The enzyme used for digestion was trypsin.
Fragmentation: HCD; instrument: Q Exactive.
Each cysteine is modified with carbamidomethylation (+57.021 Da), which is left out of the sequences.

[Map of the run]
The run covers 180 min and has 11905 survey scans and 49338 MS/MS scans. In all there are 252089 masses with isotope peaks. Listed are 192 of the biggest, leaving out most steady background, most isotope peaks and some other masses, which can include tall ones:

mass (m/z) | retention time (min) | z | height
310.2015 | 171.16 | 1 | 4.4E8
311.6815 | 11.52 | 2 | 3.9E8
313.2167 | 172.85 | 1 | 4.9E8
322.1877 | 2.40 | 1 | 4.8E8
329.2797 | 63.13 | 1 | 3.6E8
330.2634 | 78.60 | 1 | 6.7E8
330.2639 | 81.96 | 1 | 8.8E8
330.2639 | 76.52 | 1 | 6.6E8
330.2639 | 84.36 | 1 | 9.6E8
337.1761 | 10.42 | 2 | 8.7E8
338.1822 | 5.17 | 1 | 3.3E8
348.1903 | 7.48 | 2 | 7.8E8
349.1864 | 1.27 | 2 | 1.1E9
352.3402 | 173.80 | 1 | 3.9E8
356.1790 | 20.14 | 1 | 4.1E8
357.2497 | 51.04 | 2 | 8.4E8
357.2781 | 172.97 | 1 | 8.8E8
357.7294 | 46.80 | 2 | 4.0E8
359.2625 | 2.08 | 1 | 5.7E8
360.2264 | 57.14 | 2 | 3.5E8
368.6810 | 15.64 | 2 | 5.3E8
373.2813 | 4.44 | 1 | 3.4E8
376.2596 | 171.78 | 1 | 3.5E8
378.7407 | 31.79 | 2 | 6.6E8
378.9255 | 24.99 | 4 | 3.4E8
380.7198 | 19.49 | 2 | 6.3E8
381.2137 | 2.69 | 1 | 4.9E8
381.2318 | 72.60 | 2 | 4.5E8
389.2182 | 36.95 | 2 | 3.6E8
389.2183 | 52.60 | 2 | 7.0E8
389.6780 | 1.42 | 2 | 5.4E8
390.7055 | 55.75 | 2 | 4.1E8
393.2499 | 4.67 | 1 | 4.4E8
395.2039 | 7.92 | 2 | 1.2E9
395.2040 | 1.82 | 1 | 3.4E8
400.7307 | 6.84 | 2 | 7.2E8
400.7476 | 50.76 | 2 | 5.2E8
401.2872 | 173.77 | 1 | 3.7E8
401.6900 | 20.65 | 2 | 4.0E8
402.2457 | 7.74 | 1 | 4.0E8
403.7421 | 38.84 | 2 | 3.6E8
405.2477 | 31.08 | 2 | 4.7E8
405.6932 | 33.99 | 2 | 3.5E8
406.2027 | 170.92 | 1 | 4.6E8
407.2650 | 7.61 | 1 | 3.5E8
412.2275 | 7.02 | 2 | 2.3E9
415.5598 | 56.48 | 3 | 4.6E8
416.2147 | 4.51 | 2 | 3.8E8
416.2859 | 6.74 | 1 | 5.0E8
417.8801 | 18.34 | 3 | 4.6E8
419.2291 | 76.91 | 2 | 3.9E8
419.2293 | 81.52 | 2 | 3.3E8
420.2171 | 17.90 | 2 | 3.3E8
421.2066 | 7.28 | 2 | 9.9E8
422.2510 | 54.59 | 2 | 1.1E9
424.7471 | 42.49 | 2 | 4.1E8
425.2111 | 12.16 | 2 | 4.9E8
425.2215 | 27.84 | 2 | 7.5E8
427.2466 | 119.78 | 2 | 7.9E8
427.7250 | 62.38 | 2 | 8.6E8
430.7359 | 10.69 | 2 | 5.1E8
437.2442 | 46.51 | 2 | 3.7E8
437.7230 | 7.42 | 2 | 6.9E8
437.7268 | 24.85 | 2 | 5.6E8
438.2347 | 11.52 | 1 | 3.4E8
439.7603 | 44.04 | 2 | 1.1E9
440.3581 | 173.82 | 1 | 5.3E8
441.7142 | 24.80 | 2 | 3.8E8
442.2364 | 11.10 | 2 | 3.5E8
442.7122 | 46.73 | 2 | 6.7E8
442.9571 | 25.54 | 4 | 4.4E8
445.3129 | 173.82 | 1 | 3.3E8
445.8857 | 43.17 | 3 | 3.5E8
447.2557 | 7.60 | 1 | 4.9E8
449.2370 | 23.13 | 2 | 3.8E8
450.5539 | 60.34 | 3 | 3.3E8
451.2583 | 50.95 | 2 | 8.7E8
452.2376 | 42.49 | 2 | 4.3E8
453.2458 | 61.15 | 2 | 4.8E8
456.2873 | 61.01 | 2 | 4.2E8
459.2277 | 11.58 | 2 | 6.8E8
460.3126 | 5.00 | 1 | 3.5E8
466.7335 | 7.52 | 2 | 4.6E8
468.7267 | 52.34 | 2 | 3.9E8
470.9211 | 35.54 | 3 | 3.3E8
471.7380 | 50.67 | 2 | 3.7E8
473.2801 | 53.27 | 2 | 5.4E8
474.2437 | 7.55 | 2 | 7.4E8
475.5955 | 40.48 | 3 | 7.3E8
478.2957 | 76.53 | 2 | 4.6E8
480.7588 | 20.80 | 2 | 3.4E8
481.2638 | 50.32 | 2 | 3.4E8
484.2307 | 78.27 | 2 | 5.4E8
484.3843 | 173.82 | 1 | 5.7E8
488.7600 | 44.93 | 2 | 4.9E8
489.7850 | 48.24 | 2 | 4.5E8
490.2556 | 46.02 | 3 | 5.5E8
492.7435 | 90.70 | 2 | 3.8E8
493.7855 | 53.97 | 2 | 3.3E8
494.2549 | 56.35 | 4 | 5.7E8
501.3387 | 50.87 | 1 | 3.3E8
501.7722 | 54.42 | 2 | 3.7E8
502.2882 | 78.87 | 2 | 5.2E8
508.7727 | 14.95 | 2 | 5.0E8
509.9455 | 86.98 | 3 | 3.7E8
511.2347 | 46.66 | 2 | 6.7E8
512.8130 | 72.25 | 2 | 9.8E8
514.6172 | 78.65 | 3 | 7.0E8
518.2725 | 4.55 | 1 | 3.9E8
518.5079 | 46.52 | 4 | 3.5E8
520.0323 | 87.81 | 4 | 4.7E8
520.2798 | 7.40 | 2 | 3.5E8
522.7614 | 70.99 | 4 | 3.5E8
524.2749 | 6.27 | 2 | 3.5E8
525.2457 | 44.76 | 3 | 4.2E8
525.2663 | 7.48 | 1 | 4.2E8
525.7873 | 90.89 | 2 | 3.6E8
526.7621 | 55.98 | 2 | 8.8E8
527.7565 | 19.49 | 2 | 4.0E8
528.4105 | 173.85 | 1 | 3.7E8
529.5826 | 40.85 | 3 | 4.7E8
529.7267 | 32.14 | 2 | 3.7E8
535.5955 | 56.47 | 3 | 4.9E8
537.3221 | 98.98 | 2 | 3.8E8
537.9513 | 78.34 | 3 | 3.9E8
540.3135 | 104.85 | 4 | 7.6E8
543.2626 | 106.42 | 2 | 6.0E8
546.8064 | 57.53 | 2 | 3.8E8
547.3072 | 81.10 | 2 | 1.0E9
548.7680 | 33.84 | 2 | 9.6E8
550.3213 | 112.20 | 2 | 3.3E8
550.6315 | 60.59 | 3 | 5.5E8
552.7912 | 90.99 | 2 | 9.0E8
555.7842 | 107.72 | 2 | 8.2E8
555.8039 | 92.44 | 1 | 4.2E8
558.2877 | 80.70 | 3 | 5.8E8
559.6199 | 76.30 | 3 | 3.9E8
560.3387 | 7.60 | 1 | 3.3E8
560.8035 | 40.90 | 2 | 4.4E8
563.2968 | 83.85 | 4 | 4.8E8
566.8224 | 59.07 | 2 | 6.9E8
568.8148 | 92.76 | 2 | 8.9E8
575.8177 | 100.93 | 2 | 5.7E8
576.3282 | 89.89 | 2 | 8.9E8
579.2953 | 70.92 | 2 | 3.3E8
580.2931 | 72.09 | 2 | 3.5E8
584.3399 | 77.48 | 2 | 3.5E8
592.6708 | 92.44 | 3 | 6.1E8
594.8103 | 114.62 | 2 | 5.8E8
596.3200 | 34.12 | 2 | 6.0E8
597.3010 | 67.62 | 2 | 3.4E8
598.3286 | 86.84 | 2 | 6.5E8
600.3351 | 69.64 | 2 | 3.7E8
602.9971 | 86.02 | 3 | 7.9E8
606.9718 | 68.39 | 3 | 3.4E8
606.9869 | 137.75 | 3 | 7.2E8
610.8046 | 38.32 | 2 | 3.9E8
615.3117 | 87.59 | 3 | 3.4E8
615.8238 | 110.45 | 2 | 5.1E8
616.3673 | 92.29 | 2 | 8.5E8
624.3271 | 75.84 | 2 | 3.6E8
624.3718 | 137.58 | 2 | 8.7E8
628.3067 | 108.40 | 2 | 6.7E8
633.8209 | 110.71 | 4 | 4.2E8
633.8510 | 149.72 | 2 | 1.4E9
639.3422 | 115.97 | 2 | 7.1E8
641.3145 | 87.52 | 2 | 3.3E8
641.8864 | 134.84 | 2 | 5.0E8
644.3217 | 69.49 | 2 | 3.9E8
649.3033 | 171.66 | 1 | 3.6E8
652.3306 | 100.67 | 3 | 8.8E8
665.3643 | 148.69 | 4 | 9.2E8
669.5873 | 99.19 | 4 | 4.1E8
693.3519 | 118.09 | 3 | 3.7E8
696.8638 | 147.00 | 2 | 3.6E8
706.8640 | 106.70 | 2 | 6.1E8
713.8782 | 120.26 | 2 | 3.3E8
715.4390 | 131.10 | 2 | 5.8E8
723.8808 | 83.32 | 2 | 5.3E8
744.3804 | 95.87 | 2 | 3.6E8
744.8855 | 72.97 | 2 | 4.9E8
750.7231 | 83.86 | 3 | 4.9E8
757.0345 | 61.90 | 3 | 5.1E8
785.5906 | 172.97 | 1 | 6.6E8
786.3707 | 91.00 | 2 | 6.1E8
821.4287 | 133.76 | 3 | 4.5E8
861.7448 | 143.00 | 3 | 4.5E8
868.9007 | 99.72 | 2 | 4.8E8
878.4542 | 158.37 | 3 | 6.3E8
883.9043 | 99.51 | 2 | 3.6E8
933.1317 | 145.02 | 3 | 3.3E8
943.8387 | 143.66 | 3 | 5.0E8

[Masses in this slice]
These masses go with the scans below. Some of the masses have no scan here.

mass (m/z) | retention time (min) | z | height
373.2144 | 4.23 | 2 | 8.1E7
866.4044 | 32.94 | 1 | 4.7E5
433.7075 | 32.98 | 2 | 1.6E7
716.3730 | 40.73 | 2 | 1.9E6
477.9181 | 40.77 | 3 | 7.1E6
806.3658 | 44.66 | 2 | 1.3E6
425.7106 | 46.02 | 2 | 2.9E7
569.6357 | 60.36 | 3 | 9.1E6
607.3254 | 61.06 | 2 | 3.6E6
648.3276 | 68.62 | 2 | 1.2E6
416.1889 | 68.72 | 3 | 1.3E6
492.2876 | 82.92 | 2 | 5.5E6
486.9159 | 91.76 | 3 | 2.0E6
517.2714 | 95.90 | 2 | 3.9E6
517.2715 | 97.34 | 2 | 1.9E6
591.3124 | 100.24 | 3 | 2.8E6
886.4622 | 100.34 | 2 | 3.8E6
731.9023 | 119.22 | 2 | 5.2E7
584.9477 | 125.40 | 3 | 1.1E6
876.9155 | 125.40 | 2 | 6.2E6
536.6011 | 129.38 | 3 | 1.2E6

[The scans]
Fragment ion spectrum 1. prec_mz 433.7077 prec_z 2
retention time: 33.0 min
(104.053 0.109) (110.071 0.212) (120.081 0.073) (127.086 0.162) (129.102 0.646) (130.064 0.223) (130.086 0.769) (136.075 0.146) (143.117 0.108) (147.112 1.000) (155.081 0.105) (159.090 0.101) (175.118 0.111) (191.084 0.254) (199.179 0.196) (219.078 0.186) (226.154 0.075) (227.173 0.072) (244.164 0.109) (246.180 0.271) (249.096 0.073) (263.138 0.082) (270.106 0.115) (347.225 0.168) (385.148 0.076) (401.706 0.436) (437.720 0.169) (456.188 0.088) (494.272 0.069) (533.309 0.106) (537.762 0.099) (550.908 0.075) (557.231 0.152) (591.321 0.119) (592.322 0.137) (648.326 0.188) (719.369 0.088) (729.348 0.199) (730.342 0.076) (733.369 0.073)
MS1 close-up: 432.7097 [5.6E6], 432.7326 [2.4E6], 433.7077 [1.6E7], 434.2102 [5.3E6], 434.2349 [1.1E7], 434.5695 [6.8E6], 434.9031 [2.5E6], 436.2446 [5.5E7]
Call: M(ox)ADWTVK
Assignment confidence: 99%
Peak labels:
m/z 147.112: y1
m/z 130.086: y1-NH3
m/z 129.102: y1-H2O
m/z 401.706: parent-CH4SO++
m/z 246.180: y2
m/z 191.084: a2
m/z 648.326: y5
m/z 219.078: b2
m/z 347.225: y3
m/z 557.231: b5-CH4SO
m/z 270.106: b3-CH4SO
m/z 104.053: M immonium
m/z 533.309: y4
m/z 155.081: b2-CH4SO
m/z 159.090: W immonium
m/z 456.188: b4-CH4SO
m/z 719.369: y6

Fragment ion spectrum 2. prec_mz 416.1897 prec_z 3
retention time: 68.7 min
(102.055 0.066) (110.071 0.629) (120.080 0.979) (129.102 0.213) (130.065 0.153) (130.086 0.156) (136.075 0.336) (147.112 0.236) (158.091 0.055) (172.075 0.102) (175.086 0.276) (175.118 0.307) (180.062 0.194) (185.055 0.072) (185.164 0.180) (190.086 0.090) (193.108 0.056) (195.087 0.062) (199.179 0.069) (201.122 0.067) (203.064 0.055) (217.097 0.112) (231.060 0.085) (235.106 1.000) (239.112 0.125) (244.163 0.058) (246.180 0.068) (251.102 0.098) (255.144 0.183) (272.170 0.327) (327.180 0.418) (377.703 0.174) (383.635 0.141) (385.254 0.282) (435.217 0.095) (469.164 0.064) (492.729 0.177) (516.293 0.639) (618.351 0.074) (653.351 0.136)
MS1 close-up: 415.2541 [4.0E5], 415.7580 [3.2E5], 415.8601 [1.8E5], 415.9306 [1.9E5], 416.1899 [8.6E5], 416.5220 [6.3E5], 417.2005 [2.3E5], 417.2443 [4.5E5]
Call: DFDDTHMLPR
Assignment confidence: 99%
Peak labels:
m/z 235.106: a2
m/z 120.080: F immonium
m/z 516.293: y4
m/z 110.071: H immonium
m/z 327.180: y5++
m/z 272.170: y2
m/z 175.118: y1
m/z 385.254: y3
m/z 255.144: y2-NH3
m/z 492.729: y8++
m/z 377.703: y6++
m/z 653.351: y5
m/z 239.112: TH internal
m/z 435.217: y7++
m/z 231.060: DD internal
m/z 469.164: DDTH internal
m/z 158.091: y1-NH3
m/z 203.064: DD-CO internal

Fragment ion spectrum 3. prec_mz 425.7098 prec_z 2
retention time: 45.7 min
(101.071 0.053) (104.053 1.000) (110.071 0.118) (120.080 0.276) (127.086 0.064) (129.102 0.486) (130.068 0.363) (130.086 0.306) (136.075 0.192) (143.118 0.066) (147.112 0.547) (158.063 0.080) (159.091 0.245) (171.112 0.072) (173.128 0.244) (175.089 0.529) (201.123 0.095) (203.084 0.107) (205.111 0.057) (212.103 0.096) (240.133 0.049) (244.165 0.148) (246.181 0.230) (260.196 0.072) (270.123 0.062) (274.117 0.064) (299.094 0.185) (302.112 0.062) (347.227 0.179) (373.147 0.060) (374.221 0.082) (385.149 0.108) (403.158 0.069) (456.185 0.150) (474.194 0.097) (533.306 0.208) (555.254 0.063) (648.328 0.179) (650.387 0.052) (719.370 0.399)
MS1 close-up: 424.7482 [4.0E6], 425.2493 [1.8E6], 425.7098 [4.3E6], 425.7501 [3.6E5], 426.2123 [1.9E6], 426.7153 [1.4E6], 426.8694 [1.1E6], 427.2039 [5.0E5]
Against scan 1, the neutral mass is about 16.00 Da lighter. Recurring here: scan 1's y1, y2, y3, y4, y5 and y6. Moved by the same mass: scan 1's b2 to 203.084.
Call: MADWTVK
Assignment confidence: 99%
Peak labels:
m/z 104.053: M immonium
m/z 147.112: y1
m/z 175.089: a2
m/z 129.102: y1-H2O
m/z 719.370: y6
m/z 130.086: y1-NH3
m/z 159.091: W immonium
m/z 173.128: TV-CO internal
m/z 246.181: y2
m/z 533.306: y4
m/z 648.328: y5
m/z 347.227: y3
m/z 385.149: DWT-H2O internal
m/z 203.084: b2
m/z 474.194: ADWT internal
m/z 201.123: TV internal
m/z 403.158: DWT internal
m/z 274.117: DW-CO internal
m/z 302.112: DW internal
m/z 373.147: ADW internal

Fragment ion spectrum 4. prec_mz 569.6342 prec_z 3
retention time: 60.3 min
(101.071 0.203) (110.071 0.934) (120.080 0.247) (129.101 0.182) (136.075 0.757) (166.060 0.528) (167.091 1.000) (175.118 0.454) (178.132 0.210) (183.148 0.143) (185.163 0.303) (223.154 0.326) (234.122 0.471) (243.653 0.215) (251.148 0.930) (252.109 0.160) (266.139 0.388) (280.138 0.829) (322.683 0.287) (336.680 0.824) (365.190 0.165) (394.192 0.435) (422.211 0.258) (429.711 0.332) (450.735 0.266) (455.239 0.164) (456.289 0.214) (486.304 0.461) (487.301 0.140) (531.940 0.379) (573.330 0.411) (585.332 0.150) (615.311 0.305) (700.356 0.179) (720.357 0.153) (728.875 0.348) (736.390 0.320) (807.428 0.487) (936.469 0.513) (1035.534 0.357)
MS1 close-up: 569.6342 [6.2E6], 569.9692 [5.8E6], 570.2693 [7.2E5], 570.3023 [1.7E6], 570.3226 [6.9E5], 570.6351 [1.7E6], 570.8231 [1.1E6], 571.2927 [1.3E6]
Call: LHNLARPDHRPSKK, carrying a calcium ion in place of two protons (+37.947 Da) at an undetermined site
Assignment confidence: 40%
Peak labels:
m/z 110.071: H immonium
m/z 251.148: b2
m/z 531.940: y13+++
m/z 728.875: y12++
m/z 223.154: a2
m/z 615.311: y10++
m/z 129.101: y1-H2O
m/z 365.190: b3
m/z 720.357: y12-NH3++

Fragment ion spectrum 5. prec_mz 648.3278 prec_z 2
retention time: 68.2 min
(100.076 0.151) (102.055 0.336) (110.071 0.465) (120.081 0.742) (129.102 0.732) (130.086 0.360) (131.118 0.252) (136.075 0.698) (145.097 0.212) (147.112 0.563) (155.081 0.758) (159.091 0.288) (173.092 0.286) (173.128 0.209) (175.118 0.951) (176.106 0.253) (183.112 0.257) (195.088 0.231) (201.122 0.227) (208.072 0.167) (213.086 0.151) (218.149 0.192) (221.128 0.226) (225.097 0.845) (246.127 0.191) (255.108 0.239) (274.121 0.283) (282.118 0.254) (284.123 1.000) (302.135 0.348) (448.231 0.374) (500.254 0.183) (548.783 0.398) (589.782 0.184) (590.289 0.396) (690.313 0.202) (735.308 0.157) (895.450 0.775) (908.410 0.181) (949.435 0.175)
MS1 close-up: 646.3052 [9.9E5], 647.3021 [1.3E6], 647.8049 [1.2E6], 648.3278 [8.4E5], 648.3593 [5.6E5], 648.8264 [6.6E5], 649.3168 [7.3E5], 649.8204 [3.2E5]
Call: ATEVPPYYLDK
Assignment confidence: 75%
Peak labels:
m/z 284.123: b3-H2O
m/z 895.450: y7
m/z 155.081: b2-H2O
m/z 129.102: y1-H2O
m/z 136.075: Y immonium
m/z 147.112: y1
m/z 448.231: y7++
m/z 130.086: y1-NH3
m/z 302.135: b3
m/z 102.055: E immonium
m/z 173.092: b2
m/z 145.097: a2

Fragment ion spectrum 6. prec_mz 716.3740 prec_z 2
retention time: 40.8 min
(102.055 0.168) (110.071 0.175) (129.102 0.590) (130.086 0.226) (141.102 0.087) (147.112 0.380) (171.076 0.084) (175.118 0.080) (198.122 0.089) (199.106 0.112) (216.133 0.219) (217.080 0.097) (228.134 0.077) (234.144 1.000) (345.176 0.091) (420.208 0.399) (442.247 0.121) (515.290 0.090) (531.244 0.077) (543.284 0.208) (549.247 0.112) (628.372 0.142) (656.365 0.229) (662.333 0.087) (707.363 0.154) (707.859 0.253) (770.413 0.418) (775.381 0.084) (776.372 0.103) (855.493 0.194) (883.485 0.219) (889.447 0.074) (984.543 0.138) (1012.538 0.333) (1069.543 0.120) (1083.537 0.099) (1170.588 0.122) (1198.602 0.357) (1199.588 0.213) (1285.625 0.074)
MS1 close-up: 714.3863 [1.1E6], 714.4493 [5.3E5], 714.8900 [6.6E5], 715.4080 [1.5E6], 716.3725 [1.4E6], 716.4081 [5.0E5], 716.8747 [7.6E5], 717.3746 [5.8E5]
Call: RETGVINLEGESK
Assignment confidence: 99%
Peak labels:
m/z 234.144: y2
m/z 129.102: y1-H2O
m/z 770.413: b7
m/z 420.208: y4
m/z 147.112: y1
m/z 1198.602: b11
m/z 1012.538: b9
m/z 707.859: parent-NH3++
m/z 656.365: b6
m/z 130.086: y1-NH3
m/z 216.133: y2-H2O
m/z 883.485: b8
m/z 543.284: b5
m/z 855.493: a8
m/z 102.055: E immonium
m/z 707.363: parent-H2O++
m/z 628.372: a6
m/z 984.543: a9
m/z 442.247: b8++
m/z 1069.543: b10
m/z 549.247: y5
m/z 776.372: y7
m/z 217.080: ES internal
m/z 345.176: y3-H2O
m/z 515.290: a5
m/z 662.333: y6
m/z 228.134: IN internal
m/z 531.244: y5-H2O
m/z 1285.625: b12
m/z 889.447: y8

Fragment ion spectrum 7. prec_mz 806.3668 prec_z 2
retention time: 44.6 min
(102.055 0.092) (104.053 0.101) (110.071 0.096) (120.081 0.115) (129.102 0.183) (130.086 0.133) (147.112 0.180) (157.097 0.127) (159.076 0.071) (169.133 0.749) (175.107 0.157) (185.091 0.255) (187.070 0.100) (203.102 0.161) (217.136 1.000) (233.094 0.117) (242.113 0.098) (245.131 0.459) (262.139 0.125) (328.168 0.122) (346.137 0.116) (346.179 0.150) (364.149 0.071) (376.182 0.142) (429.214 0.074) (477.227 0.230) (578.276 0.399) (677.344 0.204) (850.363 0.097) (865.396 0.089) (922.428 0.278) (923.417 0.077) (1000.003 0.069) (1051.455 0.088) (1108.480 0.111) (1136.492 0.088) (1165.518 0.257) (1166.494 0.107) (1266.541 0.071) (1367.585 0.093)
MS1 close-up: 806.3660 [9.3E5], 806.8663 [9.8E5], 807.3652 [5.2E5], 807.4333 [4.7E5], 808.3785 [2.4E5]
Call: IMTTGGEGGMVTTNDK
Assignment confidence: 99%
Peak labels:
m/z 217.136: a2
m/z 245.131: b2
m/z 578.276: y5
m/z 922.428: y9
m/z 1165.518: y12
m/z 185.091: TT-H2O internal
m/z 477.227: y4
m/z 677.344: y6
m/z 129.102: y1-H2O
m/z 147.112: y1
m/z 203.102: TT internal
m/z 175.107: TT-CO internal
m/z 346.179: b3
m/z 376.182: y3
m/z 130.086: y1-NH3
m/z 262.139: y2
m/z 328.168: b3-H2O
m/z 233.094: MT internal
m/z 1108.480: y11
m/z 104.053: M immonium
m/z 187.070: GE internal
m/z 1367.585: y14
m/z 102.055: E immonium
m/z 865.396: y8
m/z 1051.455: y10
m/z 429.214: b4-H2O
m/z 159.076: TG internal
m/z 1266.541: y13

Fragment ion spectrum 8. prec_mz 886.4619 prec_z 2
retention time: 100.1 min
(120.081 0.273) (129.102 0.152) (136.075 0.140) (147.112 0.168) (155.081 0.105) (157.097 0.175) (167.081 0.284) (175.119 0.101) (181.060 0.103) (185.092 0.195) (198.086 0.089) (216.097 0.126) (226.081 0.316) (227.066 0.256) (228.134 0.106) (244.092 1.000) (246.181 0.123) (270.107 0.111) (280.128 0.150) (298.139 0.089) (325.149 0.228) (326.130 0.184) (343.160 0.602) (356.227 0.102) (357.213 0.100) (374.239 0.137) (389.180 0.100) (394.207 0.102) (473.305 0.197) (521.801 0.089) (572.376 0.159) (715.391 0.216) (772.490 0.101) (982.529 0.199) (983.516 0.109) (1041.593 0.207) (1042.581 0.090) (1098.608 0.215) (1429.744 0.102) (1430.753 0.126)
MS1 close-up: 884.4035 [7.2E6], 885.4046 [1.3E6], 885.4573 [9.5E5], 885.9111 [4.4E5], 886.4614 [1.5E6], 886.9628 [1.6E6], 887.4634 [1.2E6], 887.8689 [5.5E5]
Call: QDVPSFGPGDTVVVQVK
Assignment confidence: 99%
Peak labels:
m/z 244.092: b2
m/z 343.160: b3
m/z 226.081: b2-H2O
m/z 167.081: PS-H2O internal
m/z 120.081: F immonium
m/z 227.066: b2-NH3
m/z 325.149: b3-H2O
m/z 715.391: y14++
m/z 1098.608: y11
m/z 1041.593: y10
m/z 473.305: y4
m/z 185.092: PS internal
m/z 326.130: b3-NH3
m/z 157.097: PS-CO internal
m/z 147.112: y1
m/z 572.376: y5
m/z 129.102: y1-H2O
m/z 374.239: y3
m/z 216.097: a2
m/z 246.181: y2
m/z 270.107: PGD internal
m/z 228.134: VQ internal
m/z 155.081: GP internal
m/z 356.227: y3-H2O
m/z 772.490: y7
m/z 357.213: y3-NH3
m/z 389.180: PSFG internal

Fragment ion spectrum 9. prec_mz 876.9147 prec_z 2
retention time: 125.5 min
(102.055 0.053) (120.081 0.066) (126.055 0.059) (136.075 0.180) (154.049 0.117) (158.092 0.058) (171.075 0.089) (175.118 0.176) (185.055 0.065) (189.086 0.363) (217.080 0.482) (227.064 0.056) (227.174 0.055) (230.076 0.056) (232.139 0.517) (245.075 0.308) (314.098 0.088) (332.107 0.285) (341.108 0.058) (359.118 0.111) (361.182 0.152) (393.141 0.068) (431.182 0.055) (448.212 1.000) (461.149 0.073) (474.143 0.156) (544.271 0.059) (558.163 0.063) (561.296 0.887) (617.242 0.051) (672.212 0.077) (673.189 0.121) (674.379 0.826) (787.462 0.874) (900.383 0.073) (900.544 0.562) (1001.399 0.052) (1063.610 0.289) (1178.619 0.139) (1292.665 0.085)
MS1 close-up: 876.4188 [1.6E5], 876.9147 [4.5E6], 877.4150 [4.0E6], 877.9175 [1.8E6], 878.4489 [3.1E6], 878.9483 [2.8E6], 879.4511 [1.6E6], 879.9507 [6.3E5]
Call: SEDENDYLLLLSEGR
Assignment confidence: 99%
Peak labels:
m/z 448.212: y4
m/z 561.296: y5
m/z 787.462: y7
m/z 674.379: y6
m/z 900.544: y8
m/z 232.139: y2
m/z 217.080: b2
m/z 189.086: a2
m/z 245.075: ED internal
m/z 1063.610: y9
m/z 332.107: b3
m/z 136.075: Y immonium
m/z 175.118: y1
m/z 474.143: DEND internal
m/z 361.182: y3
m/z 673.189: b6-NH3
m/z 359.118: DEN internal
m/z 314.098: b3-H2O
m/z 1292.665: y11
m/z 672.212: b6-H2O
m/z 461.149: b4
m/z 393.141: NDY internal
m/z 558.163: b5-NH3
m/z 544.271: y5-NH3
m/z 158.092: y1-NH3
m/z 341.108: DEN-H2O internal
m/z 227.064: ED-H2O internal
m/z 230.076: ND internal
m/z 227.174: LL internal
m/z 431.182: y4-NH3
m/z 102.055: E immonium

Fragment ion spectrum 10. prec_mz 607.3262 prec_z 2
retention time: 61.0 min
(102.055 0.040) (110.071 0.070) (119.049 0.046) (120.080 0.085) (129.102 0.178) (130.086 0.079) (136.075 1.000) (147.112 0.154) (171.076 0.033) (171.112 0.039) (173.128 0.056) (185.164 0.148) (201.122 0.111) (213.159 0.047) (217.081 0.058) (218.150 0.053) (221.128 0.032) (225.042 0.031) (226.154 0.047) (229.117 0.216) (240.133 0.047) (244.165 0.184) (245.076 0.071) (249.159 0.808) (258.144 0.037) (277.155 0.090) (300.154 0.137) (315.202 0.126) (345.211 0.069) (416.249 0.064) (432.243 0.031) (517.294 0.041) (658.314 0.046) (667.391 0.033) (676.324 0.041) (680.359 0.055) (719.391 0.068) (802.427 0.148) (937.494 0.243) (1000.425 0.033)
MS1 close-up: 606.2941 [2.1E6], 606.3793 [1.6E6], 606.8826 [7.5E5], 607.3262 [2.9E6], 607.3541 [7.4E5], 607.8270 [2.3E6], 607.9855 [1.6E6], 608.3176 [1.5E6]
Call: YIGSLYTTAPK
Assignment confidence: 99%
Peak labels:
m/z 136.075: Y immonium
m/z 249.159: a2
m/z 937.494: y9
m/z 244.165: y2
m/z 129.102: y1-H2O
m/z 147.112: y1
m/z 315.202: y3
m/z 201.122: SL internal
m/z 277.155: b2
m/z 130.086: y1-NH3
m/z 416.249: y4
m/z 173.128: SL-CO internal
m/z 680.359: y6
m/z 240.133: IGS-H2O internal
m/z 226.154: y2-H2O
m/z 517.294: y5
m/z 171.112: IG internal
m/z 258.144: IGS internal

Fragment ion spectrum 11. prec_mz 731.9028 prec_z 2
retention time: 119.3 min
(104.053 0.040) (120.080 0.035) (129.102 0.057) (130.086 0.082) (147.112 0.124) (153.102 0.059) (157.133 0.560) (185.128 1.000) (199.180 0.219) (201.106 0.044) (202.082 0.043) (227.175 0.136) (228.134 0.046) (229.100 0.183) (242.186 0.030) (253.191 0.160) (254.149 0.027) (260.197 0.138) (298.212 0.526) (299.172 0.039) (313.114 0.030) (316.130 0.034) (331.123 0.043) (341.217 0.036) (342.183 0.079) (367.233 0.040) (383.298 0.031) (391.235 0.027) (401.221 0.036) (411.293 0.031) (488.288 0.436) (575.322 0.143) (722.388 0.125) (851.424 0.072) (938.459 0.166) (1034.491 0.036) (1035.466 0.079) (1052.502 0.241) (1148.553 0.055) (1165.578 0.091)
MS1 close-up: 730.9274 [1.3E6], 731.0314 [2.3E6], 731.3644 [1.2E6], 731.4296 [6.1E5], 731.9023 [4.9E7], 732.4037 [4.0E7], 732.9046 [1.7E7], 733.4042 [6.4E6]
Call: ALLLNSEFSPMIK
Assignment confidence: 99%
Peak labels:
m/z 185.128: b2
m/z 157.133: a2
m/z 298.212: b3
m/z 488.288: y4
m/z 1052.502: y9
m/z 199.180: LL-CO internal
m/z 229.100: PM internal
m/z 938.459: y8
m/z 575.322: y5
m/z 260.197: y2
m/z 227.175: LL internal
m/z 722.388: y6
m/z 147.112: y1
m/z 1165.578: y10
m/z 130.086: y1-NH3
m/z 342.183: PMI internal
m/z 1035.466: y9-NH3
m/z 851.424: y7
m/z 129.102: y1-H2O
m/z 1148.553: y10-NH3
m/z 228.134: LN internal
m/z 201.106: PM-CO internal
m/z 202.082: NS internal
m/z 331.123: NSE internal
m/z 104.053: M immonium
m/z 341.217: LLN internal
m/z 1034.491: y9-H2O
m/z 120.080: F immonium
m/z 316.130: SPM internal
m/z 383.298: a4
m/z 411.293: b4
m/z 242.186: y2-H2O
m/z 313.114: NSE-H2O internal
m/z 391.235: y3

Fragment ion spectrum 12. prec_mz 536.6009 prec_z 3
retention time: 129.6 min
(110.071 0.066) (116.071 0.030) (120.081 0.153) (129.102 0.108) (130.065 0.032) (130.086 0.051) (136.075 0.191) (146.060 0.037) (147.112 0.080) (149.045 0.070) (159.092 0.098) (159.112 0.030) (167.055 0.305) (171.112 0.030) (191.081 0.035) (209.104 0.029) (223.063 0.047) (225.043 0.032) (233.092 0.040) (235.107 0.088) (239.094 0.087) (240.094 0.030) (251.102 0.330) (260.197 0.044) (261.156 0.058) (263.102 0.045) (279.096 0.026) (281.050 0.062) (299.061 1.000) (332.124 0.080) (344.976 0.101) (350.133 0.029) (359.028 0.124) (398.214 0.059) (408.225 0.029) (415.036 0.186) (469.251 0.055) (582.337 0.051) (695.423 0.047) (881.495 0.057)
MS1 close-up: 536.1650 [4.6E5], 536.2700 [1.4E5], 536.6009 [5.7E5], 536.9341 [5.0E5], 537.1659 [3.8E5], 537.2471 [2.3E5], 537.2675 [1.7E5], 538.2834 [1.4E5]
Call: DYDFSVWLLAHNK
Assignment confidence: 99%
Peak labels:
m/z 251.102: a2
m/z 136.075: Y immonium
m/z 120.081: F immonium
m/z 129.102: y1-H2O
m/z 159.092: W immonium
m/z 332.124: DFS-H2O internal
m/z 147.112: y1
m/z 110.071: H immonium
m/z 398.214: y3
m/z 261.156: y2
m/z 881.495: y7
m/z 469.251: y4
m/z 130.086: y1-NH3
m/z 582.337: y5
m/z 695.423: y6
m/z 350.133: DFS internal
m/z 279.096: b2

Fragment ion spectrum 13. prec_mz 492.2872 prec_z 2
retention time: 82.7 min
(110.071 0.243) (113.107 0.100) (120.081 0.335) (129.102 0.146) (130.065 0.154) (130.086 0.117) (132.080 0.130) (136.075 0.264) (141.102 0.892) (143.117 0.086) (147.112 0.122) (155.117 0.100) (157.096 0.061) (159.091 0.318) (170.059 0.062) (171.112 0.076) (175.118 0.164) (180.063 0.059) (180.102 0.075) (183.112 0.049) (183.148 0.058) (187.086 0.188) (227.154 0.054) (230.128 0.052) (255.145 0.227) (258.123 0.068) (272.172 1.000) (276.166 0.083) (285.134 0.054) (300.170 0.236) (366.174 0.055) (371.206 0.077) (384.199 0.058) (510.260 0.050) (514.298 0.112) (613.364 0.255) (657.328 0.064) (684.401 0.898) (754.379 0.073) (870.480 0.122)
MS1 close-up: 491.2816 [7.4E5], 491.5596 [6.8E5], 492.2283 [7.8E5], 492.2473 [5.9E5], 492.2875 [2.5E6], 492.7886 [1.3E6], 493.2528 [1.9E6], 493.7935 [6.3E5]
Call: IWAVIEPR
Assignment confidence: 99%
Peak labels:
m/z 272.172: y2
m/z 684.401: y6
m/z 159.091: W immonium
m/z 613.364: y5
m/z 300.170: b2
m/z 255.145: y2-NH3
m/z 175.118: y1
m/z 870.480: y7
m/z 514.298: y4
m/z 143.117: AV-CO internal
m/z 371.206: b3
m/z 171.112: AV internal
m/z 258.123: WA internal
m/z 230.128: WA-CO internal

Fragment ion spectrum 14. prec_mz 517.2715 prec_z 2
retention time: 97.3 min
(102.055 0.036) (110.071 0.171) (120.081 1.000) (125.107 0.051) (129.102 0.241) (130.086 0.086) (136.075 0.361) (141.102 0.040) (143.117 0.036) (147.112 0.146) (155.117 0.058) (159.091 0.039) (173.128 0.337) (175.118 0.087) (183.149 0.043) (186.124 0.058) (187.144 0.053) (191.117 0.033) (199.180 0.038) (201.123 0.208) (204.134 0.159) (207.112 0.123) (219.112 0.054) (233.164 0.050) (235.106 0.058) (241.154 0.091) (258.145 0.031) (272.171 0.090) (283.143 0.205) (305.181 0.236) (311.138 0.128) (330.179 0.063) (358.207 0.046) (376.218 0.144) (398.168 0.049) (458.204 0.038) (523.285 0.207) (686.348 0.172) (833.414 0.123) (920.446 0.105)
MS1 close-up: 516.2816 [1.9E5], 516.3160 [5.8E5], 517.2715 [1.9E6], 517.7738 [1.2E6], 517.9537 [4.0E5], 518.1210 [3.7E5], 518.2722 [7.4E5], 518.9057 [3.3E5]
Call: LSFYFATGK
Assignment confidence: 99%
Peak labels:
m/z 120.081: F immonium
m/z 136.075: Y immonium
m/z 173.128: a2
m/z 129.102: y1-H2O
m/z 305.181: y3
m/z 201.123: b2
m/z 523.285: y5
m/z 283.143: FY-CO internal
m/z 686.348: y6
m/z 204.134: y2
m/z 147.112: y1
m/z 376.218: y4
m/z 311.138: FY internal
m/z 833.414: y7
m/z 207.112: SF-CO internal
m/z 920.446: y8
m/z 130.086: y1-NH3
m/z 330.179: b3-H2O
m/z 235.106: SF internal
m/z 186.124: y2-H2O
m/z 219.112: FA internal
m/z 398.168: SFY internal
m/z 358.207: y4-H2O
m/z 458.204: FYF internal
m/z 191.117: FA-CO internal

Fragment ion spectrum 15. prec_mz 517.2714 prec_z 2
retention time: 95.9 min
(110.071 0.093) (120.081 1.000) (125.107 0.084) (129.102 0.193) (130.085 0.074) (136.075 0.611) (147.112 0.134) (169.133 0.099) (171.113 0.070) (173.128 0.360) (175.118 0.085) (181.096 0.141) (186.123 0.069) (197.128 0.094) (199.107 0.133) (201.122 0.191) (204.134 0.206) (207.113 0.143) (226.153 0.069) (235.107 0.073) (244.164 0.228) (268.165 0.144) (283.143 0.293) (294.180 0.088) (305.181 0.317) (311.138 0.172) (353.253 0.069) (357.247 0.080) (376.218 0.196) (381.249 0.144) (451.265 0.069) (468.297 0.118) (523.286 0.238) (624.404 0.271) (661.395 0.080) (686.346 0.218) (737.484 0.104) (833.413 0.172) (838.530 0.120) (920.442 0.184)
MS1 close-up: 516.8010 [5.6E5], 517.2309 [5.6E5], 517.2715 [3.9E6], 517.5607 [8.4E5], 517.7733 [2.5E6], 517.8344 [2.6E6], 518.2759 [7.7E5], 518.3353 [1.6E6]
The same precursor as scan 14. Shared peaks include that scan's y1, y2, y3, y4, y5, y6, y7 and y8.
Call: LSFYFATGK
Assignment confidence: 99%
Peak labels:
m/z 120.081: F immonium
m/z 136.075: Y immonium
m/z 173.128: a2
m/z 305.181: y3
m/z 283.143: FY-CO internal
m/z 523.286: y5
m/z 686.346: y6
m/z 204.134: y2
m/z 376.218: y4
m/z 129.102: y1-H2O
m/z 201.122: b2
m/z 920.442: y8
m/z 311.138: FY internal
m/z 833.413: y7
m/z 207.113: SF-CO internal
m/z 147.112: y1
m/z 130.085: y1-NH3
m/z 235.107: SF internal
m/z 186.123: y2-H2O

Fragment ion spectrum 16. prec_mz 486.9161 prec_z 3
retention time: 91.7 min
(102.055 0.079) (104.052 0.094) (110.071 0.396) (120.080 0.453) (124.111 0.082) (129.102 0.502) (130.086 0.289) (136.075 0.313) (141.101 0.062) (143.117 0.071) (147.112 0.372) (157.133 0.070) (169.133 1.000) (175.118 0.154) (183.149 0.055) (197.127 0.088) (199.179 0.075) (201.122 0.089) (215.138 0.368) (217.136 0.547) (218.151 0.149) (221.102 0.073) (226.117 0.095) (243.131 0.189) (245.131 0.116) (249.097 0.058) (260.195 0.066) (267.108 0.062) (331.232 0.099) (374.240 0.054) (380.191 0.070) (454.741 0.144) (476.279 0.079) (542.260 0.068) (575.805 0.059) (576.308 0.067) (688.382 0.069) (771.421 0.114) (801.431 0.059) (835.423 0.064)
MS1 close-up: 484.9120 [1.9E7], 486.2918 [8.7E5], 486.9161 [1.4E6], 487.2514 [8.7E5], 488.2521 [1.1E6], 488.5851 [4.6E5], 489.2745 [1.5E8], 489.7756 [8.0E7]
Call: LMIEHM(ox)LEDLAK
Assignment confidence: 99%
Peak labels:
m/z 217.136: a2
m/z 129.102: y1-H2O
m/z 110.071: H immonium
m/z 147.112: y1
m/z 130.086: y1-NH3
m/z 218.151: y2
m/z 245.131: b2
m/z 771.421: y7-CH4SO
m/z 331.232: y3
m/z 104.052: M immonium
m/z 201.122: y2-NH3
m/z 102.055: E immonium
m/z 380.191: IEH internal
m/z 688.382: y6
m/z 542.260: y9-H2O++
m/z 835.423: y7

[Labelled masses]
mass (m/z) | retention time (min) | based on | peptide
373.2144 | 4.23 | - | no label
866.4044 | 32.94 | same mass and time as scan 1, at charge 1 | M(ox)ADWTVK
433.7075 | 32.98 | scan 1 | M(ox)ADWTVK
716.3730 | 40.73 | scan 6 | RETGVINLEGESK
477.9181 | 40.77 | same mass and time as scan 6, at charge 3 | RETGVINLEGESK
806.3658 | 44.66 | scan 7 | IMTTGGEGGMVTTNDK
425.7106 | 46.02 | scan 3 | MADWTVK
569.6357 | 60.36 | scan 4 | LHNLARPDHRPSKK and a calcium ion in place of two protons (+37.947 Da), position not fixed by the fragments (only a guess)
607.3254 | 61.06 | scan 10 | YIGSLYTTAPK
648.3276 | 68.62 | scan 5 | ATEVPPYYLDK (uncertain)
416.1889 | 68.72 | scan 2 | DFDDTHMLPR
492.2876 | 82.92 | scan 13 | IWAVIEPR
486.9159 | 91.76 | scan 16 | LMIEHM(ox)LEDLAK
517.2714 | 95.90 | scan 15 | LSFYFATGK
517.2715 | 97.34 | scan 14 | LSFYFATGK
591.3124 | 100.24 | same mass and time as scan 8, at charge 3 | QDVPSFGPGDTVVVQVK
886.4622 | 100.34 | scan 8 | QDVPSFGPGDTVVVQVK
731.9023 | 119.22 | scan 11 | ALLLNSEFSPMIK
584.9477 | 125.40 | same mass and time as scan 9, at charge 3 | SEDENDYLLLLSEGR
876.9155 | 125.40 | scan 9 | SEDENDYLLLLSEGR
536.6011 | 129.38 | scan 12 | DYDFSVWLLAHNK